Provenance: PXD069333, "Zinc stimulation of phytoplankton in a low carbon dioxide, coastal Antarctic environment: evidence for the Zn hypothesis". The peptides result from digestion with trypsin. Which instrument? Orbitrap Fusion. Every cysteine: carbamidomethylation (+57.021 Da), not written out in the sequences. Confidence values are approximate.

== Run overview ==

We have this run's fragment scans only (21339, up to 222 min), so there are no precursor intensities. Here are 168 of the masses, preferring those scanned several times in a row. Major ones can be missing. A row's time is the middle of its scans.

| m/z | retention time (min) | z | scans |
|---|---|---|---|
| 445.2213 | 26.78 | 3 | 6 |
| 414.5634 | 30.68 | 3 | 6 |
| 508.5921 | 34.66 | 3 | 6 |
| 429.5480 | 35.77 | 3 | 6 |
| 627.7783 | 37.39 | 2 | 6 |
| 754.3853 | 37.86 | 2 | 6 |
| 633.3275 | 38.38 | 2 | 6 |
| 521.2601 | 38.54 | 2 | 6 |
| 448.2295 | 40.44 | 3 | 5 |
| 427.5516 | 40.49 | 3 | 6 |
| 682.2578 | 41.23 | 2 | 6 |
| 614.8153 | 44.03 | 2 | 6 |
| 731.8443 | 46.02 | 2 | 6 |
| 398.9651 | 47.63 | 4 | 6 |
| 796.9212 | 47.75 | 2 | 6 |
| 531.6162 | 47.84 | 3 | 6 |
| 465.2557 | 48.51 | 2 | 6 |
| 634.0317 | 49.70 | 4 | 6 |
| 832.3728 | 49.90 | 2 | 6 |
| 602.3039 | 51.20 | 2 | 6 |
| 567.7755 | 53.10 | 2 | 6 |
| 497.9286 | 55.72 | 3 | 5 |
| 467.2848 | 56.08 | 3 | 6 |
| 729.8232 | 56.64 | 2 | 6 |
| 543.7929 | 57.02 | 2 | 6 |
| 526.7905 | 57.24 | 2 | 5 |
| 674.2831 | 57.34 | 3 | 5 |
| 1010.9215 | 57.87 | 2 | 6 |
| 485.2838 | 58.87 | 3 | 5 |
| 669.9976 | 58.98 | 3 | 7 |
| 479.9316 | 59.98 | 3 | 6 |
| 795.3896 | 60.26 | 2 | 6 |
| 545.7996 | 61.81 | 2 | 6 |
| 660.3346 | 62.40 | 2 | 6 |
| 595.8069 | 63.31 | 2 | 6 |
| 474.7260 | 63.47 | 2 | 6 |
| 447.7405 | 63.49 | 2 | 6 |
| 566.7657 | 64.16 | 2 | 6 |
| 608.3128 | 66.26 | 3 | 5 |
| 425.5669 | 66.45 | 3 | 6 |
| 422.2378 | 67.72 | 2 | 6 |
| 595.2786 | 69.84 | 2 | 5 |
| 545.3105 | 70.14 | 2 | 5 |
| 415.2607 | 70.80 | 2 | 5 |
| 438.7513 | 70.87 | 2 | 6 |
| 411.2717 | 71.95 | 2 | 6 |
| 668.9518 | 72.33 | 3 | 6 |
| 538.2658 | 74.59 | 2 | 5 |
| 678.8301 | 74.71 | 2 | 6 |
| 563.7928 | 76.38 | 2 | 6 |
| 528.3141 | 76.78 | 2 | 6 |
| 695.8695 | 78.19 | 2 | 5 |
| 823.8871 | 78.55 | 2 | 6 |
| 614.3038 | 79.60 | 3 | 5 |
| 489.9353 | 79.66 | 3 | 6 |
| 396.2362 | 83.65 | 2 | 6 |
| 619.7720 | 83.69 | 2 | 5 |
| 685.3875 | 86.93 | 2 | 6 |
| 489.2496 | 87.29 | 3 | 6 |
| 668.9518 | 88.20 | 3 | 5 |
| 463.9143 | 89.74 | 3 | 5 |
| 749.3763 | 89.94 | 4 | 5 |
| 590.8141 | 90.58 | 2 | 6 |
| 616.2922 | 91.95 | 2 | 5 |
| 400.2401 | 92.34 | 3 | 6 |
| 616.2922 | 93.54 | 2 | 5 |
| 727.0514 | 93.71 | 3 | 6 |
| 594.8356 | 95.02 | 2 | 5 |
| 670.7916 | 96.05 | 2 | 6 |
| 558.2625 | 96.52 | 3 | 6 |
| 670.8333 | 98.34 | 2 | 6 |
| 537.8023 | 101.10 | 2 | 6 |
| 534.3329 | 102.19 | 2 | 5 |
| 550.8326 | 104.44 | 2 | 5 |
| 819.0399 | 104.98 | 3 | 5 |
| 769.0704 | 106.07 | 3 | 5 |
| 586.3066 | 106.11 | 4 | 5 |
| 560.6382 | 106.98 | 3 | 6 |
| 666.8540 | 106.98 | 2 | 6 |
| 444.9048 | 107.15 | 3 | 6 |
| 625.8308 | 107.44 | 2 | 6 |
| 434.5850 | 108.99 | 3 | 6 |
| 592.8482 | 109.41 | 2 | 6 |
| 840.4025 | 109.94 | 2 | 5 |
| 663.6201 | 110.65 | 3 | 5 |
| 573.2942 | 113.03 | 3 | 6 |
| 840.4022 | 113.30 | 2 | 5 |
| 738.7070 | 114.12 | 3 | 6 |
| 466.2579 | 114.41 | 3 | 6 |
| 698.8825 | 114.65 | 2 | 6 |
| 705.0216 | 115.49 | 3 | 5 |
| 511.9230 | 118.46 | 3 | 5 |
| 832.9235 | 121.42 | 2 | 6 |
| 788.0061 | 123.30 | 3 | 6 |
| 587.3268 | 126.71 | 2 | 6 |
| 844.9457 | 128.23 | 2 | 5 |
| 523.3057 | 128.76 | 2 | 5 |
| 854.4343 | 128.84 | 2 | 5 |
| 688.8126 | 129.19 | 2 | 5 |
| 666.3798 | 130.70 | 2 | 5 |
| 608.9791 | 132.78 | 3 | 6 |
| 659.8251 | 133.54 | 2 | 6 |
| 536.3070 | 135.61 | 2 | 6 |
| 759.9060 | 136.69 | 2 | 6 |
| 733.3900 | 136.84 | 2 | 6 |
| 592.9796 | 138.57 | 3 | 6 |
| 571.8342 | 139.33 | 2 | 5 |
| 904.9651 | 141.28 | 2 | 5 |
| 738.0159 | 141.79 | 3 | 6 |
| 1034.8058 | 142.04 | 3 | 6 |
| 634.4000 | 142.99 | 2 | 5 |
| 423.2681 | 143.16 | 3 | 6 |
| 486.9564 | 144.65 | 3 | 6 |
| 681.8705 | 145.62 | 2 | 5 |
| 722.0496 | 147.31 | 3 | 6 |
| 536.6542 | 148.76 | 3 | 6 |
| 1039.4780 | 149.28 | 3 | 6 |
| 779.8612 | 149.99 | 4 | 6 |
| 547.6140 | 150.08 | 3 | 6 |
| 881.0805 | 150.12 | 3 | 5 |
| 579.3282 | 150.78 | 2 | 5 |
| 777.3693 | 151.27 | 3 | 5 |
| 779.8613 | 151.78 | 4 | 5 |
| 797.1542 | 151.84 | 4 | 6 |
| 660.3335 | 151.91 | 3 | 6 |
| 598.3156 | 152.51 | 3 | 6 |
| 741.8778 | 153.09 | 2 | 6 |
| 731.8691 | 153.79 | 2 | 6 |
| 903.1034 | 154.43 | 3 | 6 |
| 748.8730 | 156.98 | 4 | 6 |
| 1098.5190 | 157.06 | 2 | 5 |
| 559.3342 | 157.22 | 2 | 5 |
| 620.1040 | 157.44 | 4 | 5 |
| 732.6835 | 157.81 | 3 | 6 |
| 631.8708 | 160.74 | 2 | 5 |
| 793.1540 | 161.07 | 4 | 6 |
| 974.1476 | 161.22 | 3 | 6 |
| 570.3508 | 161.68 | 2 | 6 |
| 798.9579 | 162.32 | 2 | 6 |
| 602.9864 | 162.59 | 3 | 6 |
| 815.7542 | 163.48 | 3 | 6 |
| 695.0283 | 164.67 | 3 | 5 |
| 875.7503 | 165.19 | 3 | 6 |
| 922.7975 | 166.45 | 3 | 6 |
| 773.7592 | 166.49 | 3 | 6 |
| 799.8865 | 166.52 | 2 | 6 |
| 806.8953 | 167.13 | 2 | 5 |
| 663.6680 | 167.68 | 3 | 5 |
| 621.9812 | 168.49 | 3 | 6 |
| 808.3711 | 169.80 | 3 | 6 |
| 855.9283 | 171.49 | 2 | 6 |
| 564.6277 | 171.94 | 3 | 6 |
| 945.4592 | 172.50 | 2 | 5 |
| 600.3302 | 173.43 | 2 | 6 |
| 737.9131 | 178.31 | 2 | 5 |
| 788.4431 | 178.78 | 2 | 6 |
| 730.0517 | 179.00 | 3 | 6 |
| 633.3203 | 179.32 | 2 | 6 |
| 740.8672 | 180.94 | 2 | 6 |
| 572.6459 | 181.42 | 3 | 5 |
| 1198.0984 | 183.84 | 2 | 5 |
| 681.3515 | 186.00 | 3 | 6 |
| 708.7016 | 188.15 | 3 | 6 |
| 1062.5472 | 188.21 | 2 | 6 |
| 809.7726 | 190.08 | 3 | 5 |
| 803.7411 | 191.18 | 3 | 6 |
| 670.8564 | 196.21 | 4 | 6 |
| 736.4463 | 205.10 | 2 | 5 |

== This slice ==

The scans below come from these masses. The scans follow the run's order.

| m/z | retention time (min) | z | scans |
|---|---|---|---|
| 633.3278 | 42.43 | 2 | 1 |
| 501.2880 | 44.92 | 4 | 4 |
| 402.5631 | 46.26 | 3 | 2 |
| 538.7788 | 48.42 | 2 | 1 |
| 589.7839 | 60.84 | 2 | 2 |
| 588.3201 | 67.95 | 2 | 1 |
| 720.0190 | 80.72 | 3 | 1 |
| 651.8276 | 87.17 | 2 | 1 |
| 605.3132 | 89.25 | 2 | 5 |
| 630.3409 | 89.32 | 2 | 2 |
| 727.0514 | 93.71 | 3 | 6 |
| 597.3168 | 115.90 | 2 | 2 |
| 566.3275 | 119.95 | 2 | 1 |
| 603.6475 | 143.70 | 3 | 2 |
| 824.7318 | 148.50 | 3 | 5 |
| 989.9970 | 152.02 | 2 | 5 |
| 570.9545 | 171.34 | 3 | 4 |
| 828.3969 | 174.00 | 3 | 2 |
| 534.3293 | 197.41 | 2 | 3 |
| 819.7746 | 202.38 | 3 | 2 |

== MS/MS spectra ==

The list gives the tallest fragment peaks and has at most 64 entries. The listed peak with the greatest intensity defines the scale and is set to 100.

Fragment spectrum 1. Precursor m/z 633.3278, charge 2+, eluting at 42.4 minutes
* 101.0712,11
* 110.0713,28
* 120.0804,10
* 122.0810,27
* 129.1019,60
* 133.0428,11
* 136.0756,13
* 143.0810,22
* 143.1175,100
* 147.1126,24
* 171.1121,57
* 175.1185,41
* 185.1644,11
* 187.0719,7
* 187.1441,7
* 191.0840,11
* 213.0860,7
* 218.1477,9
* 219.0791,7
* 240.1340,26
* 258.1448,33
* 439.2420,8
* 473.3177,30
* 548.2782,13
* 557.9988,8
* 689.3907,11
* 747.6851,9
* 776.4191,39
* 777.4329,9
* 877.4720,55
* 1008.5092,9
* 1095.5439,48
Fragment assignments: 143.1175 a2; 171.1121 b2; 175.1185 y1; 191.0840 SM-CO internal; 219.0791 SM internal; 240.1340 b3-H2O; 258.1448 b3; 439.2420 y8²⁺; 473.3177 y4; 548.2782 y10²⁺; 689.3907 y6; 776.4191 y7; 877.4720 y8; 1008.5092 y9; 1095.5439 y10
Top hit: AVSMTSTDGLKR (prob. 0.99)

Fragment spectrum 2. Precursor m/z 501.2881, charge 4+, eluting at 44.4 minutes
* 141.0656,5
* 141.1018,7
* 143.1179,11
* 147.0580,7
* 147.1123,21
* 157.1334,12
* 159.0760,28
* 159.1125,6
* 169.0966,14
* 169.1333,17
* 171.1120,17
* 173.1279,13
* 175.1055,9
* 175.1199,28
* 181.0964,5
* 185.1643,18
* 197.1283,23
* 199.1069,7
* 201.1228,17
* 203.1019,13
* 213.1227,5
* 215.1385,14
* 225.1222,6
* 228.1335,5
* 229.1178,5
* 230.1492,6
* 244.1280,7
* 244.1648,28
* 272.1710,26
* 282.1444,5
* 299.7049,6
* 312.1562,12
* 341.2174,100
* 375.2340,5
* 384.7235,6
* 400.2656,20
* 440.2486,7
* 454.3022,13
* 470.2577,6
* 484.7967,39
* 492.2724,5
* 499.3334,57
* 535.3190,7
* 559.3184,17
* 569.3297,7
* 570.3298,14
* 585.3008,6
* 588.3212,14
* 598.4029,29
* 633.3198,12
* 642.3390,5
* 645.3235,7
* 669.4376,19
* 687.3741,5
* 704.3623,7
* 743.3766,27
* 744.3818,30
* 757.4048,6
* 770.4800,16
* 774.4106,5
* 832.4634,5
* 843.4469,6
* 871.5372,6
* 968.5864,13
Fragment assignments: no ion series assigned
Top hit: not identified

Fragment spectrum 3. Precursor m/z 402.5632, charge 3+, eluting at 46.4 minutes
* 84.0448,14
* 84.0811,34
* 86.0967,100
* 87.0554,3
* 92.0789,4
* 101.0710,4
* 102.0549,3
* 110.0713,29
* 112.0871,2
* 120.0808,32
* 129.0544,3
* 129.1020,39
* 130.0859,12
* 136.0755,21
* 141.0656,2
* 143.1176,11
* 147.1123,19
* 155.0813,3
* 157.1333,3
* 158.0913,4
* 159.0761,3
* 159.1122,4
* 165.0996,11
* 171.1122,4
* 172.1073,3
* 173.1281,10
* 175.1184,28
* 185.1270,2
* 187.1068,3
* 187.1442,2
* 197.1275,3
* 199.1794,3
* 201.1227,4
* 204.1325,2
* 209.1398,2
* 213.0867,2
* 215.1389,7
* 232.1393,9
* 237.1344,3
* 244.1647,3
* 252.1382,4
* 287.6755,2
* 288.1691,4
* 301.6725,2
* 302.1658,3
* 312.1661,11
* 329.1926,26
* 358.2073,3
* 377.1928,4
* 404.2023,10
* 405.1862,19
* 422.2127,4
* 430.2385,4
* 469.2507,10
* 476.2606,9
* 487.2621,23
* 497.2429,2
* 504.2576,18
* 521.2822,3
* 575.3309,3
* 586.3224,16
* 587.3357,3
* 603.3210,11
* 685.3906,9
Fragment assignments: 86.0967 immonium L/I; 87.0554 a1; 110.0713 immonium H; 112.0871 immonium R-NH3; 141.0656 GT-H2O internal; 155.0813 PG internal; 158.0913 y1-NH3; 159.0761 GT internal; 165.0996 y3²⁺; 175.1184 y1; 209.1398 VH-CO internal; 232.1393 y2; 237.1344 VH internal; 252.1382 b5-H2O²⁺; 301.6725 b6-H2O²⁺; 302.1658 b6-NH3²⁺; 312.1661 y3-NH3; 329.1926 y3; 430.2385 y4; 469.2507 y5-H2O; 487.2621 y5; 504.2576 b5-NH3; 521.2822 b5; 586.3224 y6; 603.3210 b6-NH3; 685.3906 y7
Top hit: NGVHIVVGTPGR (prob. 0.99)

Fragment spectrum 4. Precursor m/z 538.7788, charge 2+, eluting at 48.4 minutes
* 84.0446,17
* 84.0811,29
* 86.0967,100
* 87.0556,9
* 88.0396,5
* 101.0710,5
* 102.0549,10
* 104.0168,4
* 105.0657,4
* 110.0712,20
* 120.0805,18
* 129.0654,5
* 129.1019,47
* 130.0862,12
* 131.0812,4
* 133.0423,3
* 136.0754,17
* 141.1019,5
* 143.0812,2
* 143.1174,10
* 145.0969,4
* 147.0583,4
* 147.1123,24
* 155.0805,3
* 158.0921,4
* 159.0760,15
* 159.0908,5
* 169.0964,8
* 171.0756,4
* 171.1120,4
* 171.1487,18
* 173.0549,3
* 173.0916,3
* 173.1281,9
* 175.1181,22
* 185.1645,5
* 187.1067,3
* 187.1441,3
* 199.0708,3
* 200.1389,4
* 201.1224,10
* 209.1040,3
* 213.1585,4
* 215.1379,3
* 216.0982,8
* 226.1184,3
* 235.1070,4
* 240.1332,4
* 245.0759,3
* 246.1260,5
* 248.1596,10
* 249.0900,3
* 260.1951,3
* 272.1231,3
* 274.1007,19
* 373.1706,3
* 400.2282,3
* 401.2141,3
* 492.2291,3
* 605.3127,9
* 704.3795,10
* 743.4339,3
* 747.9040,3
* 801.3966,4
Fragment assignments: 84.0446 immonium E-H2O; 84.0811 immonium K-NH3; 86.0967 immonium L/I; 88.0396 immonium D; 102.0549 immonium E; 129.1019 y1-H2O; 130.0862 y1-NH3; 131.0812 a2; 147.1123 y1; 159.0760 b2; 248.1596 y2; 272.1231 GDV internal; 274.1007 b3; 373.1706 b4; 492.2291 y4; 605.3127 y5; 704.3795 y6
Top hit: TGDVVLDETK (prob. 0.99)

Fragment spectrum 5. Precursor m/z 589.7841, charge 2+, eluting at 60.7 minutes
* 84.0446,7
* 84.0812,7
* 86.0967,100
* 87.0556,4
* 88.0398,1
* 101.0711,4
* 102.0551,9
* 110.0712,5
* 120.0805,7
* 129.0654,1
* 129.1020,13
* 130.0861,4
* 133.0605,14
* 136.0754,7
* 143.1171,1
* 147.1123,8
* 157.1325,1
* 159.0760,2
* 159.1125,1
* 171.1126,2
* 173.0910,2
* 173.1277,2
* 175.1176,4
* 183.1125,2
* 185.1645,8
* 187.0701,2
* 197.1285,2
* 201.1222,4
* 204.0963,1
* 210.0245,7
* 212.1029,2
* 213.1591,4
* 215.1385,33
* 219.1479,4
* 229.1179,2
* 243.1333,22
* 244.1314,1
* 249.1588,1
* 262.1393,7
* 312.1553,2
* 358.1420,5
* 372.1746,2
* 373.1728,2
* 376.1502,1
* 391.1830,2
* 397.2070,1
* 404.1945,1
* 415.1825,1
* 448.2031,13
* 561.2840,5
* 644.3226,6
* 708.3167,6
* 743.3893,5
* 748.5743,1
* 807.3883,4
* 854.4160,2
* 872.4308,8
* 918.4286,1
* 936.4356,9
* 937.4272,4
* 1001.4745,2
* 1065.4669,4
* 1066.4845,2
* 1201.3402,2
Fragment assignments: 84.0446 immonium E-H2O; 84.0812 immonium K-NH3; 86.0967 immonium L/I; 88.0398 immonium D; 102.0551 immonium E; 129.1020 y1-H2O; 130.0861 y1-NH3; 143.1171 IG-CO internal; 147.1123 y1; 159.0760 GE-CO internal; 171.1126 IG internal; 187.0701 GE internal; 201.1222 EV-CO internal; 215.1385 a2; 229.1179 EV internal; 243.1333 b2; 244.1314 y2-H2O; 262.1393 y2; 358.1420 EVM[Oxidation]-H2O internal; 372.1746 b3; 373.1728 y3-H2O; 376.1502 EVM[Oxidation] internal; 391.1830 y3; 404.1945 y7²⁺; 415.1825 IGED internal; 448.2031 y4; 561.2840 y5; 644.3226 y6-CH4SO; 708.3167 y6; 743.3893 y7-CH4SO; 807.3883 y7; 872.4308 y8-CH4SO; 918.4286 y8-H2O; 936.4356 y8; 1001.4745 y9-CH4SO; 1065.4669 y9
Top hit: IEEVM[Oxidation]IGEDK (prob. 0.99)

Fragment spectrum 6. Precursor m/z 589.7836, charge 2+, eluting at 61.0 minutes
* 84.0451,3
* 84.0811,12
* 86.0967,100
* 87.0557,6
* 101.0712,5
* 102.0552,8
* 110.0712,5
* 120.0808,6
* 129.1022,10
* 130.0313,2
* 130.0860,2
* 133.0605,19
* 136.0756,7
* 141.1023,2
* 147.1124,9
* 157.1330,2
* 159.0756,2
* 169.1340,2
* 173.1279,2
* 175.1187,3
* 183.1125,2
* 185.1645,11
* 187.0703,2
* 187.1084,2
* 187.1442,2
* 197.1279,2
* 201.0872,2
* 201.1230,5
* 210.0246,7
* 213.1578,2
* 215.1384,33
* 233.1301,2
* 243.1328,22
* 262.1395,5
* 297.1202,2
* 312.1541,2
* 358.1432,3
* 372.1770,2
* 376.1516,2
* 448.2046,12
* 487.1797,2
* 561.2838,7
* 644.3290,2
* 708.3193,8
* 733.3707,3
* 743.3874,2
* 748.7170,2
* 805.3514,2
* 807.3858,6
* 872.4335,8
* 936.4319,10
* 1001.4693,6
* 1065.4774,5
Same precursor as scan 5 and at about the same time. Shared peaks include scan 5's y1, y2, y4, y5, y6, y7, y8 and y9.
Fragment assignments: 84.0451 immonium E-H2O; 84.0811 immonium K-NH3; 86.0967 immonium L/I; 102.0552 immonium E; 129.1022 y1-H2O; 130.0860 y1-NH3; 147.1124 y1; 159.0756 GE-CO internal; 187.0703 GE internal; 215.1384 a2; 243.1328 b2; 262.1395 y2; 358.1432 EVM[Oxidation]-H2O internal; 372.1770 b3; 376.1516 EVM[Oxidation] internal; 448.2046 y4; 561.2838 y5; 708.3193 y6; 743.3874 y7-CH4SO; 807.3858 y7; 872.4335 y8-CH4SO; 936.4319 y8; 1001.4693 y9-CH4SO; 1065.4774 y9
Top hit: IEEVM[Oxidation]IGEDK (prob. 0.99)

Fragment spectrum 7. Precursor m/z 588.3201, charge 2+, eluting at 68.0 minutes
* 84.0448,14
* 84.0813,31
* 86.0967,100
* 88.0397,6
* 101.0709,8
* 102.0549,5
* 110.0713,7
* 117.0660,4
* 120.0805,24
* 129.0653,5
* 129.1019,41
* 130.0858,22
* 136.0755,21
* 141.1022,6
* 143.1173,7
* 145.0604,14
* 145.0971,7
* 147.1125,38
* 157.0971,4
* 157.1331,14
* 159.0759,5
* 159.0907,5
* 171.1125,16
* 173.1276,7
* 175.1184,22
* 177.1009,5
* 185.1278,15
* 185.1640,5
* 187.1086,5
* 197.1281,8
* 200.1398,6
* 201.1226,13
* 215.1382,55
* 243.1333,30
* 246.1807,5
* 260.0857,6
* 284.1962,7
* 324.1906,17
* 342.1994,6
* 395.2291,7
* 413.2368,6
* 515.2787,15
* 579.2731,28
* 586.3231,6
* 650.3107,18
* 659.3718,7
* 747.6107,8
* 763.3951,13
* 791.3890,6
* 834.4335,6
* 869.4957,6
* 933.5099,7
Fragment assignments: 84.0448 immonium E-H2O; 84.0813 immonium K-NH3; 86.0967 immonium L/I; 102.0549 a1; 129.1019 y1-H2O; 130.0858 y1-NH3; 143.1173 VA-CO internal; 147.1125 y1; 157.1331 AL-CO internal; 171.1125 VA internal; 185.1278 AL internal; 215.1382 a2; 243.1333 b2; 284.1962 IVA internal; 324.1906 b3-H2O; 342.1994 b3; 395.2291 b4-H2O; 413.2368 b4; 515.2787 y10-NH3²⁺; 579.2731 y5; 650.3107 y6; 763.3951 y7; 834.4335 y8; 933.5099 y9
Top hit: EIVALAPSTM[Oxidation]K (prob. 0.99)

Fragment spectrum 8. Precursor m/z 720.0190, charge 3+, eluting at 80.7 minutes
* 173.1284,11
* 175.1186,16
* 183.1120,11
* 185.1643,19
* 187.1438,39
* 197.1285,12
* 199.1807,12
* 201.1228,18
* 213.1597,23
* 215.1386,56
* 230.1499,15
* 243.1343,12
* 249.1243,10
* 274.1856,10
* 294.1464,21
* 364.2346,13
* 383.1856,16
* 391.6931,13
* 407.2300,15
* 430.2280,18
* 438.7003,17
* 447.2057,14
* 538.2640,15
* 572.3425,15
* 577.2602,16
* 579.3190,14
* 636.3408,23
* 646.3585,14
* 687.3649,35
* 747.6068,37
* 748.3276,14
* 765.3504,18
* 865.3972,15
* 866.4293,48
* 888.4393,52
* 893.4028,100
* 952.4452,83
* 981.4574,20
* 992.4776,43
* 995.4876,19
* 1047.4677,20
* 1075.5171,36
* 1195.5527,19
Fragment assignments: 173.1284 VT-CO internal; 183.1120 VT-H2O internal; 187.1438 TI-CO internal; 197.1285 TI-H2O internal; 199.1807 a2; 201.1228 VT internal; 215.1386 TI internal; 230.1499 y2-CH4SO; 294.1464 y2; 364.2346 b3; 383.1856 b7²⁺; 407.2300 y3; 438.7003 b8-NH3²⁺; 447.2057 b8²⁺; 538.2640 b10-H2O²⁺; 572.3425 y6-CH4SO; 579.3190 y5; 636.3408 y6; 687.3649 y7-CH4SO; 748.3276 b7-NH3; 765.3504 b7; 865.3972 y8; 888.4393 y9-CH4SO; 893.4028 b8; 952.4452 y9; 992.4776 b9; 1075.5171 b10-H2O
Top hit: LIHDDNGQVTISNDGATIM[Oxidation]K (prob. 0.99)

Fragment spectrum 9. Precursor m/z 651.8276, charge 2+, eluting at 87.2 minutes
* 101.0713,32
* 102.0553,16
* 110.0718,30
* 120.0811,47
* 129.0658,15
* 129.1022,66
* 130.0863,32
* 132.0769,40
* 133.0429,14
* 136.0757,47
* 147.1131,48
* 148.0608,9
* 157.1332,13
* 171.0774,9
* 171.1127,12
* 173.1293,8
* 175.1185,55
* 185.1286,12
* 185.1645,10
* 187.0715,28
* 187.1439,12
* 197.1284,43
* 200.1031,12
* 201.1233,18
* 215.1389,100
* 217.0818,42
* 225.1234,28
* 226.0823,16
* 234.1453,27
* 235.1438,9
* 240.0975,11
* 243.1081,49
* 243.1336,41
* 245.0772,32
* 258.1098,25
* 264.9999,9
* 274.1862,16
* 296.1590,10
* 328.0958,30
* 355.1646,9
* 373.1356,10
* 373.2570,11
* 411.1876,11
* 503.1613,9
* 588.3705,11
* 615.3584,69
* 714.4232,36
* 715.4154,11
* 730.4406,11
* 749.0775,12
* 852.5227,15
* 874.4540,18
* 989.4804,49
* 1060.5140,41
Fragment assignments: 101.0713 immonium Q; 102.0553 a1; 133.0429 immonium C(cam); 175.1185 y1; 215.1389 a2; 225.1234 b2-H2O; 243.1336 b2; 274.1862 y2; 296.1590 b3-H2O; 373.2570 y3; 411.1876 b4-H2O; 615.3584 y5; 714.4232 y6; 874.4540 y7; 989.4804 y8; 1060.5140 y9
Top hit: ELADCVNQVVR (prob. 0.99)

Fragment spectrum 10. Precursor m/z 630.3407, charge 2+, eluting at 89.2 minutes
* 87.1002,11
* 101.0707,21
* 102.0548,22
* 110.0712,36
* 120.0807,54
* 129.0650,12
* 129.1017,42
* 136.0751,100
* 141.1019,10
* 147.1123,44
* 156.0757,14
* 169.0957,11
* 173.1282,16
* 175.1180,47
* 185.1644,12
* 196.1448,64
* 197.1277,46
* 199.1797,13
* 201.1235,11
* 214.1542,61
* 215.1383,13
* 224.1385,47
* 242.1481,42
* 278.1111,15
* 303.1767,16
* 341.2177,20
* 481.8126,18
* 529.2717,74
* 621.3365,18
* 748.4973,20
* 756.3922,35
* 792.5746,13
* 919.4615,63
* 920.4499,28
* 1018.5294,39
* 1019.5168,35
Fragment assignments: 101.0707 a1; 102.0548 immonium E; 136.0751 immonium Y; 175.1180 y1; 214.1542 a2; 224.1385 b2-H2O; 242.1481 b2; 278.1111 YN internal; 303.1767 y2; 341.2177 b3; 529.2717 y4; 621.3365 precursor-H2O²⁺; 756.3922 y6; 919.4615 y7; 1018.5294 y8
Top hit: QLVYNLPEQR (prob. 0.99)

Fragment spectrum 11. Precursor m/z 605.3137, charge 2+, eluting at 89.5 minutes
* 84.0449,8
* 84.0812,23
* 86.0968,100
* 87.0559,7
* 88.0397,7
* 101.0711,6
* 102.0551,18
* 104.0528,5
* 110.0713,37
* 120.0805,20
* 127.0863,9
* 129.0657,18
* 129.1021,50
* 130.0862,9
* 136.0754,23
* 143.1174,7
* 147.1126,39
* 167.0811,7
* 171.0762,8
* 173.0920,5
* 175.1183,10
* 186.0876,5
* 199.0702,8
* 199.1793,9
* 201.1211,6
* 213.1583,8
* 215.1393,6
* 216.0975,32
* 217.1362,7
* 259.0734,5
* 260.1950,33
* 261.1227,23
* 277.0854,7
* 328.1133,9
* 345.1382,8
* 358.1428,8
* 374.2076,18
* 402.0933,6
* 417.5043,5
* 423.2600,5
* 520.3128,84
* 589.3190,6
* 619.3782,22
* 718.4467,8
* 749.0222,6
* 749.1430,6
Fragment assignments: 84.0449 immonium E-H2O; 84.0812 immonium K-NH3; 86.0968 immonium L/I; 87.0559 immonium N; 102.0551 immonium E; 104.0528 immonium M; 129.1021 y1-H2O; 130.0862 y1-NH3; 136.0754 immonium Y; 147.1126 y1; 199.0702 b2-NH3; 216.0975 b2; 259.0734 EM[Oxidation]-H2O internal; 260.1950 y2; 261.1227 PY internal; 277.0854 EM[Oxidation] internal; 328.1133 b3-NH3; 345.1382 b3; 374.2076 PYL internal; 423.2600 y3; 520.3128 y4; 619.3782 y5; 718.4467 y6
Top hit: TNEM[Oxidation]VVPYLK (prob. 0.99)

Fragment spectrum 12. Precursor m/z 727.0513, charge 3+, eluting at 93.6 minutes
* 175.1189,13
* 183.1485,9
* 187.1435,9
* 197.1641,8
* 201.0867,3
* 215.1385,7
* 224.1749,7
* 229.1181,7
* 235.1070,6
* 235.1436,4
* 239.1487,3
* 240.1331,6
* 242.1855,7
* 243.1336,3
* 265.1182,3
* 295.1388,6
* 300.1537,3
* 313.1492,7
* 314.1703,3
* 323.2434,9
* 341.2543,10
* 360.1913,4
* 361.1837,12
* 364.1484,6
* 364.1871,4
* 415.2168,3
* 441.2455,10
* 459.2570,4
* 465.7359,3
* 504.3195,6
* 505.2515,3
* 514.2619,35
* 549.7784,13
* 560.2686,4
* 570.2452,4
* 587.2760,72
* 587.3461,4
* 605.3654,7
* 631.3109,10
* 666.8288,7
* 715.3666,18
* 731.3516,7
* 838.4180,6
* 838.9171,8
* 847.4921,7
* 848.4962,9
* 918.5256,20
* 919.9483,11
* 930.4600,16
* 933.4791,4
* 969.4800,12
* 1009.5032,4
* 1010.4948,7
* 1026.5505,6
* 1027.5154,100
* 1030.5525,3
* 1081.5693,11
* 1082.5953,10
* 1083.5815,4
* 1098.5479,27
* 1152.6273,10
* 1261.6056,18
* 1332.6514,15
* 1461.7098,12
Fragment assignments: 175.1189 y1; 187.1435 TI-CO internal; 201.0867 EA internal; 215.1385 TI internal; 224.1749 b2-H2O; 235.1070 AY internal; 242.1855 b2; 243.1336 IE internal; 265.1182 YT internal; 295.1388 PSQ-H2O internal; 313.1492 PSQ internal; 314.1703 IEA internal; 323.2434 b3-H2O; 341.2543 b3; 361.1837 y3; 364.1484 EAY internal; 364.1871 VYT internal; 415.2168 TIEA internal; 441.2455 PSQK internal; 465.7359 y8²⁺; 504.3195 b4; 505.2515 y9-H2O²⁺; 514.2619 y9²⁺; 549.7784 y10²⁺; 570.2452 y5-NH3; 587.2760 y5; 605.3654 b5; 631.3109 y11²⁺; 666.8288 y12²⁺; 715.3666 y6; 731.3516 y13²⁺; 838.4180 y15²⁺; 838.9171 y15²⁺ isotope; 847.4921 b7; 918.5256 b8; 919.9483 y16²⁺; 930.4600 y8; 969.4800 y17²⁺; 1009.5032 y9-H2O; 1010.4948 y9-NH3; 1027.5154 y9; 1098.5479 y10; 1152.6273 b10; 1261.6056 y11; 1332.6514 y12; 1461.7098 y13
Top hit: KLVYTIEAYAPSQKPEGER (prob. 0.99)

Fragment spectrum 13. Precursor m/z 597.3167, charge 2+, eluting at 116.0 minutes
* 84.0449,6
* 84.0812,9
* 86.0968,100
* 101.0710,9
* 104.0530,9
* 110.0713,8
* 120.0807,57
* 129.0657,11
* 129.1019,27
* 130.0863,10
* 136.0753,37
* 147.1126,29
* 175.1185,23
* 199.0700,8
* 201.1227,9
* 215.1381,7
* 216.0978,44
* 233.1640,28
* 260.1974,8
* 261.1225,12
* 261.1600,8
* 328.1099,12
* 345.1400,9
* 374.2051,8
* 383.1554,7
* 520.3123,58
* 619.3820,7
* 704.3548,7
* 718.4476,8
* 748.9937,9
Relative to scan 11, this peptide measures about 15.99 Da lighter. Recurring here: scan 11's b2, b3, y1, y2, y4, y5 and y6.
Fragment assignments: 84.0449 immonium E-H2O; 84.0812 immonium K-NH3; 86.0968 immonium L/I; 104.0530 immonium M; 129.1019 y1-H2O; 130.0863 y1-NH3; 136.0753 immonium Y; 147.1126 y1; 199.0700 b2-NH3; 216.0978 b2; 260.1974 y2; 261.1225 PY internal; 328.1099 b3-NH3; 345.1400 b3; 374.2051 PYL internal; 520.3123 y4; 619.3820 y5; 718.4476 y6
Top hit: TNEMVVPYLK (prob. 0.99)

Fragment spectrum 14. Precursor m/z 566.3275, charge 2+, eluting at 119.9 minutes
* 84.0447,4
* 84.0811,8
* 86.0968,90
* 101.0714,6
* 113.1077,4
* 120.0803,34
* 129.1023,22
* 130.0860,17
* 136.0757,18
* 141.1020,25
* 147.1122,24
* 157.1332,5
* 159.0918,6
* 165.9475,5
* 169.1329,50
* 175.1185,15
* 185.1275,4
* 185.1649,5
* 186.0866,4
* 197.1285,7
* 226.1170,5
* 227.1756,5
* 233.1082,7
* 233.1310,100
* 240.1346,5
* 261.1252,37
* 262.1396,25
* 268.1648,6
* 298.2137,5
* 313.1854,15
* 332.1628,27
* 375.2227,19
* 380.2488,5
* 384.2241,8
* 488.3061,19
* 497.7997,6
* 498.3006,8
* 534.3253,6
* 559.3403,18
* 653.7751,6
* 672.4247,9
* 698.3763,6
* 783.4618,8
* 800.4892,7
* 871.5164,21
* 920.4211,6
Fragment assignments: 84.0447 immonium Q-NH3; 84.0811 immonium K-NH3; 86.0968 immonium L/I; 101.0714 immonium Q; 129.1023 y1-H2O; 130.0860 y1-NH3; 147.1122 y1; 157.1332 LA-CO internal; 185.1275 LA internal; 197.1285 b2-CH4SO; 227.1756 LL internal; 233.1310 a2; 261.1252 b2; 262.1396 y2; 268.1648 b3-CH4SO; 298.2137 IAL internal; 313.1854 LAQ internal; 332.1628 b3; 375.2227 y3; 384.2241 AQIA internal; 488.3061 y4; 534.3253 precursor-CH4SO²⁺; 559.3403 y5; 672.4247 y6; 783.4618 y7-NH3; 800.4892 y7; 871.5164 y8
Top hit: M[Oxidation]LAQIALLDK (prob. 0.99)

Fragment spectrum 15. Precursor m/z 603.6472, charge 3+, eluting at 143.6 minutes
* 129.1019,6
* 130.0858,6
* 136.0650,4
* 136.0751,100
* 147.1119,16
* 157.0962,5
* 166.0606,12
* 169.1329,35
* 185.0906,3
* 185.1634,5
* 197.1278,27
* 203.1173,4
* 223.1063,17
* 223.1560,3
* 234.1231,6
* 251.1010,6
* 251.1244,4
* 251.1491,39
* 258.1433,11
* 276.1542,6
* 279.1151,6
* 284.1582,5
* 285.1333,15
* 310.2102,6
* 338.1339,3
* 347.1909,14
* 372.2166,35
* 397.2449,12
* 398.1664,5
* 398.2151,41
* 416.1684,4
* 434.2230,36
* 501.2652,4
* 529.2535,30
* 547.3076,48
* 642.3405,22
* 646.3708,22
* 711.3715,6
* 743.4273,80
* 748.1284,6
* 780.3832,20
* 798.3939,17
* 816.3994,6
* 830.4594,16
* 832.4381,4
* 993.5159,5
Fragment assignments: 129.1019 y1-H2O; 130.0858 y1-NH3; 136.0751 immonium Y; 147.1119 y1; 157.0962 SP-CO internal; 169.1329 PV-CO internal; 185.0906 SP internal; 197.1278 PV internal; 223.1063 SY-CO internal; 223.1560 a2; 251.1010 SY internal; 251.1491 b2; 258.1433 y2-H2O; 276.1542 y2; 279.1151 FM internal; 284.1582 SPV internal; 285.1333 HF internal; 310.2102 PVI internal; 338.1339 SSY internal; 347.1909 y3; 372.2166 y7²⁺; 397.2449 SPVI internal; 398.2151 b3; 434.2230 y4; 501.2652 a4; 529.2535 b4; 547.3076 y5; 642.3405 b5; 646.3708 y6; 743.4273 y7; 798.3939 b7-H2O; 816.3994 b7; 830.4594 y8; 993.5159 y9
Top hit: IHFMLSSYSPVISAEK (prob. 0.99)

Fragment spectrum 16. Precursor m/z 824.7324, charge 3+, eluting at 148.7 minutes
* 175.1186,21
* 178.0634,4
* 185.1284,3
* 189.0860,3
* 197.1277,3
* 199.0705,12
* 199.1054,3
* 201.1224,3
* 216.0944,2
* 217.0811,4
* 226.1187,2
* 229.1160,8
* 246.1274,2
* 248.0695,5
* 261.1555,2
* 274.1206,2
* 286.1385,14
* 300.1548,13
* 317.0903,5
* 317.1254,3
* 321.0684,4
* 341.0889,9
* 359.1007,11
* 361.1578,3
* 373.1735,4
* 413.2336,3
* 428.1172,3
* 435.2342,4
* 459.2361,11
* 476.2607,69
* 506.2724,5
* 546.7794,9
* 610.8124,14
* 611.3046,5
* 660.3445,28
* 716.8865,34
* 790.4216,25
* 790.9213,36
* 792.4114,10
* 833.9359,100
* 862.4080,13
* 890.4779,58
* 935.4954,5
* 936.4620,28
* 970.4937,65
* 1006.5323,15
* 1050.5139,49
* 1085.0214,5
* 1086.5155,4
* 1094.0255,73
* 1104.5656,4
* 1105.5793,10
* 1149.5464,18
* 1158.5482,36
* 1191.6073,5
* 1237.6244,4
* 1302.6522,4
Fragment assignments: 175.1186 y1; 189.0860 ES-CO internal; 199.0705 ES-H2O internal; 201.1224 LS internal; 217.0811 ES internal; 229.1160 VE internal; 246.1274 CL-CO internal; 248.0695 SC internal; 274.1206 CL internal; 286.1385 b3; 321.0684 CC internal; 373.1735 b4; 459.2361 y4-NH3; 476.2607 y4; 546.7794 y9²⁺; 610.8124 y10²⁺; 660.3445 y11²⁺; 716.8865 y12²⁺; 790.4216 y13²⁺; 790.9213 y13²⁺ isotope; 833.9359 y14²⁺; 890.4779 y15²⁺; 936.4620 y8; 970.4937 y16²⁺; 1050.5139 y17²⁺; 1085.0214 y18-H2O²⁺; 1094.0255 y18²⁺; 1149.5464 b20²⁺; 1158.5482 y19²⁺; 1302.6522 y11-NH3
Top hit: GVESCCLSFIVQRPAYEPGFR (prob. 0.99)

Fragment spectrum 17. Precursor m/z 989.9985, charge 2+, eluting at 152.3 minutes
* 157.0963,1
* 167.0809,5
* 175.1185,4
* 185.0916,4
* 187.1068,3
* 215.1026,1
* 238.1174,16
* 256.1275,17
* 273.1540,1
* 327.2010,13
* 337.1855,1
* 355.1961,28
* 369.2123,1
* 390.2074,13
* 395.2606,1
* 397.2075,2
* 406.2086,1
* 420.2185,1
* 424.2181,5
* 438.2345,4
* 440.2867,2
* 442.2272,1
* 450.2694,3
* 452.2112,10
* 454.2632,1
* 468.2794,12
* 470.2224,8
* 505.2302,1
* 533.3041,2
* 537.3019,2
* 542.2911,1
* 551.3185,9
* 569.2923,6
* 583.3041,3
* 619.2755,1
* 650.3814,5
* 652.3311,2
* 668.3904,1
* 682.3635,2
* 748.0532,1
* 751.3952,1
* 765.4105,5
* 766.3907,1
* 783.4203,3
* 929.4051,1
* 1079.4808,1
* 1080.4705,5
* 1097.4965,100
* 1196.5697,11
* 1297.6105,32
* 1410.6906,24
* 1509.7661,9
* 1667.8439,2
Fragment assignments: 157.0963 PS-CO internal; 167.0809 PS-H2O internal; 175.1185 y1; 185.0916 PS internal; 187.1068 a2; 215.1026 b2; 238.1174 PSA-H2O internal; 256.1275 PSA internal; 355.1961 VPSA internal; 369.2123 TVPA internal; 390.2074 y3; 442.2272 a5; 452.2112 b5-H2O; 468.2794 PSAVI internal; 470.2224 b5; 505.2302 y4; 569.2923 b6; 619.2755 y5; 682.3635 b7; 765.4105 b8-H2O; 783.4203 b8; 929.4051 y7; 1079.4808 y9-H2O; 1080.4705 y9-NH3; 1097.4965 y9; 1196.5697 y10; 1297.6105 y11; 1410.6906 y12; 1509.7661 y13; 1667.8439 y15
Top hit: DVPSAVITVPAYFNDSQR (prob. 0.99)

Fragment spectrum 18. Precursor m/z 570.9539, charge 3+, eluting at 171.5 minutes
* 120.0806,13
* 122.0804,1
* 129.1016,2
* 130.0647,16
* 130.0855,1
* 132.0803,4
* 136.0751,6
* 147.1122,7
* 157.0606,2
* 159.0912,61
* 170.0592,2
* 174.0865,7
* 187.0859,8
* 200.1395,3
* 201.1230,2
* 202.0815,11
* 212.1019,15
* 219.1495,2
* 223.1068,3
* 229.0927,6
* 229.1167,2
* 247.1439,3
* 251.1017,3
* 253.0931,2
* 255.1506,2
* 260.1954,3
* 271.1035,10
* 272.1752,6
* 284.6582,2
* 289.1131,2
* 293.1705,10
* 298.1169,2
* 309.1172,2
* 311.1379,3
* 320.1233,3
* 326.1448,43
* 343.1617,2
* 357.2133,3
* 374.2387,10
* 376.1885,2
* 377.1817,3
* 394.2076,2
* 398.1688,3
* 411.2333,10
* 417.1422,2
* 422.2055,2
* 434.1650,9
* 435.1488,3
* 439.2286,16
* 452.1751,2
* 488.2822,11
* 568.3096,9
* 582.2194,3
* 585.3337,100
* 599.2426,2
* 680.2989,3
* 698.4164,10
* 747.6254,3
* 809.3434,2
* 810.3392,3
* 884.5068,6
Fragment assignments: 120.0806 immonium F; 129.1016 y1-H2O; 130.0855 y1-NH3; 136.0751 immonium Y; 147.1122 y1; 159.0912 immonium W; 174.0865 a2; 201.1230 VE-CO internal; 202.0815 b2; 212.1019 PN internal; 219.1495 FV-CO internal; 223.1068 SY-CO internal; 229.0927 NN internal; 229.1167 VE internal; 247.1439 FV internal; 251.1017 SY internal; 260.1954 y2; 271.1035 b3-H2O; 284.6582 y5-NH3²⁺; 289.1131 b3; 293.1705 y5²⁺; 311.1379 YF internal; 326.1448 PNN internal; 357.2133 y3-NH3; 374.2387 y3; 398.1688 SYF internal; 434.1650 b4-H2O; 435.1488 b4-NH3; 439.2286 IPNN internal; 452.1751 b4; 488.2822 y4; 568.3096 y5-NH3; 582.2194 b5-NH3; 585.3337 y5; 599.2426 b5; 680.2989 b6-H2O; 698.4164 y6; 809.3434 b7-H2O
Top hit: NSSYFVEWIPNNIK (prob. 0.99)

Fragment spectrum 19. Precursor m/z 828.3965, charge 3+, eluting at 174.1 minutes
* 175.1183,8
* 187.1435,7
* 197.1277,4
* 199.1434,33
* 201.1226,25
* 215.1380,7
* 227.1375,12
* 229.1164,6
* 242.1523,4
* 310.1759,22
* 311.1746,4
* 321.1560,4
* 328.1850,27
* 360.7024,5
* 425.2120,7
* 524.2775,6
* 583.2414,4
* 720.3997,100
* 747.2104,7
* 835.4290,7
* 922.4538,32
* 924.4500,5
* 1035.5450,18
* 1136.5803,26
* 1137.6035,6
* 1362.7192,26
Fragment assignments: 175.1183 y1; 187.1435 IT-CO internal; 197.1277 PV internal; 199.1434 VV internal; 201.1226 a2; 215.1380 IT internal; 229.1164 b2; 321.1560 y2-NH3; 360.7024 y6²⁺; 425.2120 y3; 524.2775 y4; 583.2414 b5-H2O; 720.3997 y6; 835.4290 y7; 922.4538 y8; 1035.5450 y9; 1136.5803 y10
Top hit: DLQEDFM[Oxidation]NGAPITISDPVVSYR (prob. 0.90)

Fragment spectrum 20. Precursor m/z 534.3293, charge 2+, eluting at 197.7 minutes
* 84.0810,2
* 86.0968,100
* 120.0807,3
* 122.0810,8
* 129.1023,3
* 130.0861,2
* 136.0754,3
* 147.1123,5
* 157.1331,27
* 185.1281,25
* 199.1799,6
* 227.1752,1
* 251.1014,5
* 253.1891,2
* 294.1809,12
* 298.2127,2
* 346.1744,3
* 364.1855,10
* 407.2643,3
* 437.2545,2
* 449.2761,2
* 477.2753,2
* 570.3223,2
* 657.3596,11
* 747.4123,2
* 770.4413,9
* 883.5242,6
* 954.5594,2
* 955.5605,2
Fragment assignments: 84.0810 immonium K-NH3; 86.0968 immonium L/I; 120.0807 immonium F; 129.1023 y1-H2O; 130.0861 y1-NH3; 136.0754 immonium Y; 147.1123 y1; 157.1331 a2; 185.1281 b2; 199.1799 IL-CO internal; 227.1752 IL internal; 251.1014 SY internal; 294.1809 y2; 298.2127 b3; 346.1744 LSY-H2O internal; 364.1855 LSY internal; 407.2643 y3; 570.3223 y4; 657.3596 y5; 770.4413 y6; 883.5242 y7; 954.5594 y8; 955.5605 y8 isotope
Top hit: LAILSYLFK (prob. 0.99)

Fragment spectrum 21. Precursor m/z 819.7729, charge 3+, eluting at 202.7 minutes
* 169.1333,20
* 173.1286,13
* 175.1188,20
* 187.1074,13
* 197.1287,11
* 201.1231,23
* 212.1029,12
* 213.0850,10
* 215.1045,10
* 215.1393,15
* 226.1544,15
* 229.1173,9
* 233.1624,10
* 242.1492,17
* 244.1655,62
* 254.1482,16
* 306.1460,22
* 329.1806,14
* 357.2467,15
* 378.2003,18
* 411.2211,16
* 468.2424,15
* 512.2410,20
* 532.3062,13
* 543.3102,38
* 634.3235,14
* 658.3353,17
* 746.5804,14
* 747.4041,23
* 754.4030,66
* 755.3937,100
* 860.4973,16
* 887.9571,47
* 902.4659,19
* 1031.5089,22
Fragment assignments: 169.1333 PV-CO internal; 173.1286 IS-CO internal; 187.1074 VD-CO internal; 197.1287 PV internal; 201.1231 IS internal; 213.0850 PN[Deamidated] internal; 215.1045 VD internal; 226.1544 y2-H2O; 229.1173 VE internal; 242.1492 QI internal; 244.1655 y2; 254.1482 GPV internal; 306.1460 b3; 329.1806 ISQ internal; 357.2467 y3; 378.2003 y7²⁺; 411.2211 PVVD internal; 543.3102 y5; 634.3235 b6; 658.3353 y6; 747.4041 b7; 755.3937 y7; 860.4973 b8; 902.4659 y8; 1031.5089 y9
Top hit: TGFISQIIGPVVDVEFPN[Deamidated]GELPK (prob. 0.98)

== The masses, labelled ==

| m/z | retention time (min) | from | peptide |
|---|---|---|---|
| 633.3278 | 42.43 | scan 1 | AVSMTSTDGLKR |
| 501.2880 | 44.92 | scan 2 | not assigned |
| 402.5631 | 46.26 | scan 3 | NGVHIVVGTPGR |
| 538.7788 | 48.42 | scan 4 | TGDVVLDETK |
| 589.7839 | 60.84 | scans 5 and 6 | IEEVM[Oxidation]IGEDK |
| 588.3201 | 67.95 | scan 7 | EIVALAPSTM[Oxidation]K |
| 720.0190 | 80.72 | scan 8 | LIHDDNGQVTISNDGATIM[Oxidation]K |
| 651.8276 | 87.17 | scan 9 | ELADCVNQVVR |
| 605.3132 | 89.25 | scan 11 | TNEM[Oxidation]VVPYLK |
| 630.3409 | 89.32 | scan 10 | QLVYNLPEQR |
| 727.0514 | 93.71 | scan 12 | KLVYTIEAYAPSQKPEGER |
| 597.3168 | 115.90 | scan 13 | TNEMVVPYLK |
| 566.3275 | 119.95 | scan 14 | M[Oxidation]LAQIALLDK |
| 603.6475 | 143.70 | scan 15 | IHFMLSSYSPVISAEK |
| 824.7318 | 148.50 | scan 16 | GVESCCLSFIVQRPAYEPGFR |
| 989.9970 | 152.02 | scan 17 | DVPSAVITVPAYFNDSQR |
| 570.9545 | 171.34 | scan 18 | NSSYFVEWIPNNIK |
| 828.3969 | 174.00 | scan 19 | DLQEDFM[Oxidation]NGAPITISDPVVSYR |
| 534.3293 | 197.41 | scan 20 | LAILSYLFK |
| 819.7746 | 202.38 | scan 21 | TGFISQIIGPVVDVEFPN[Deamidated]GELPK |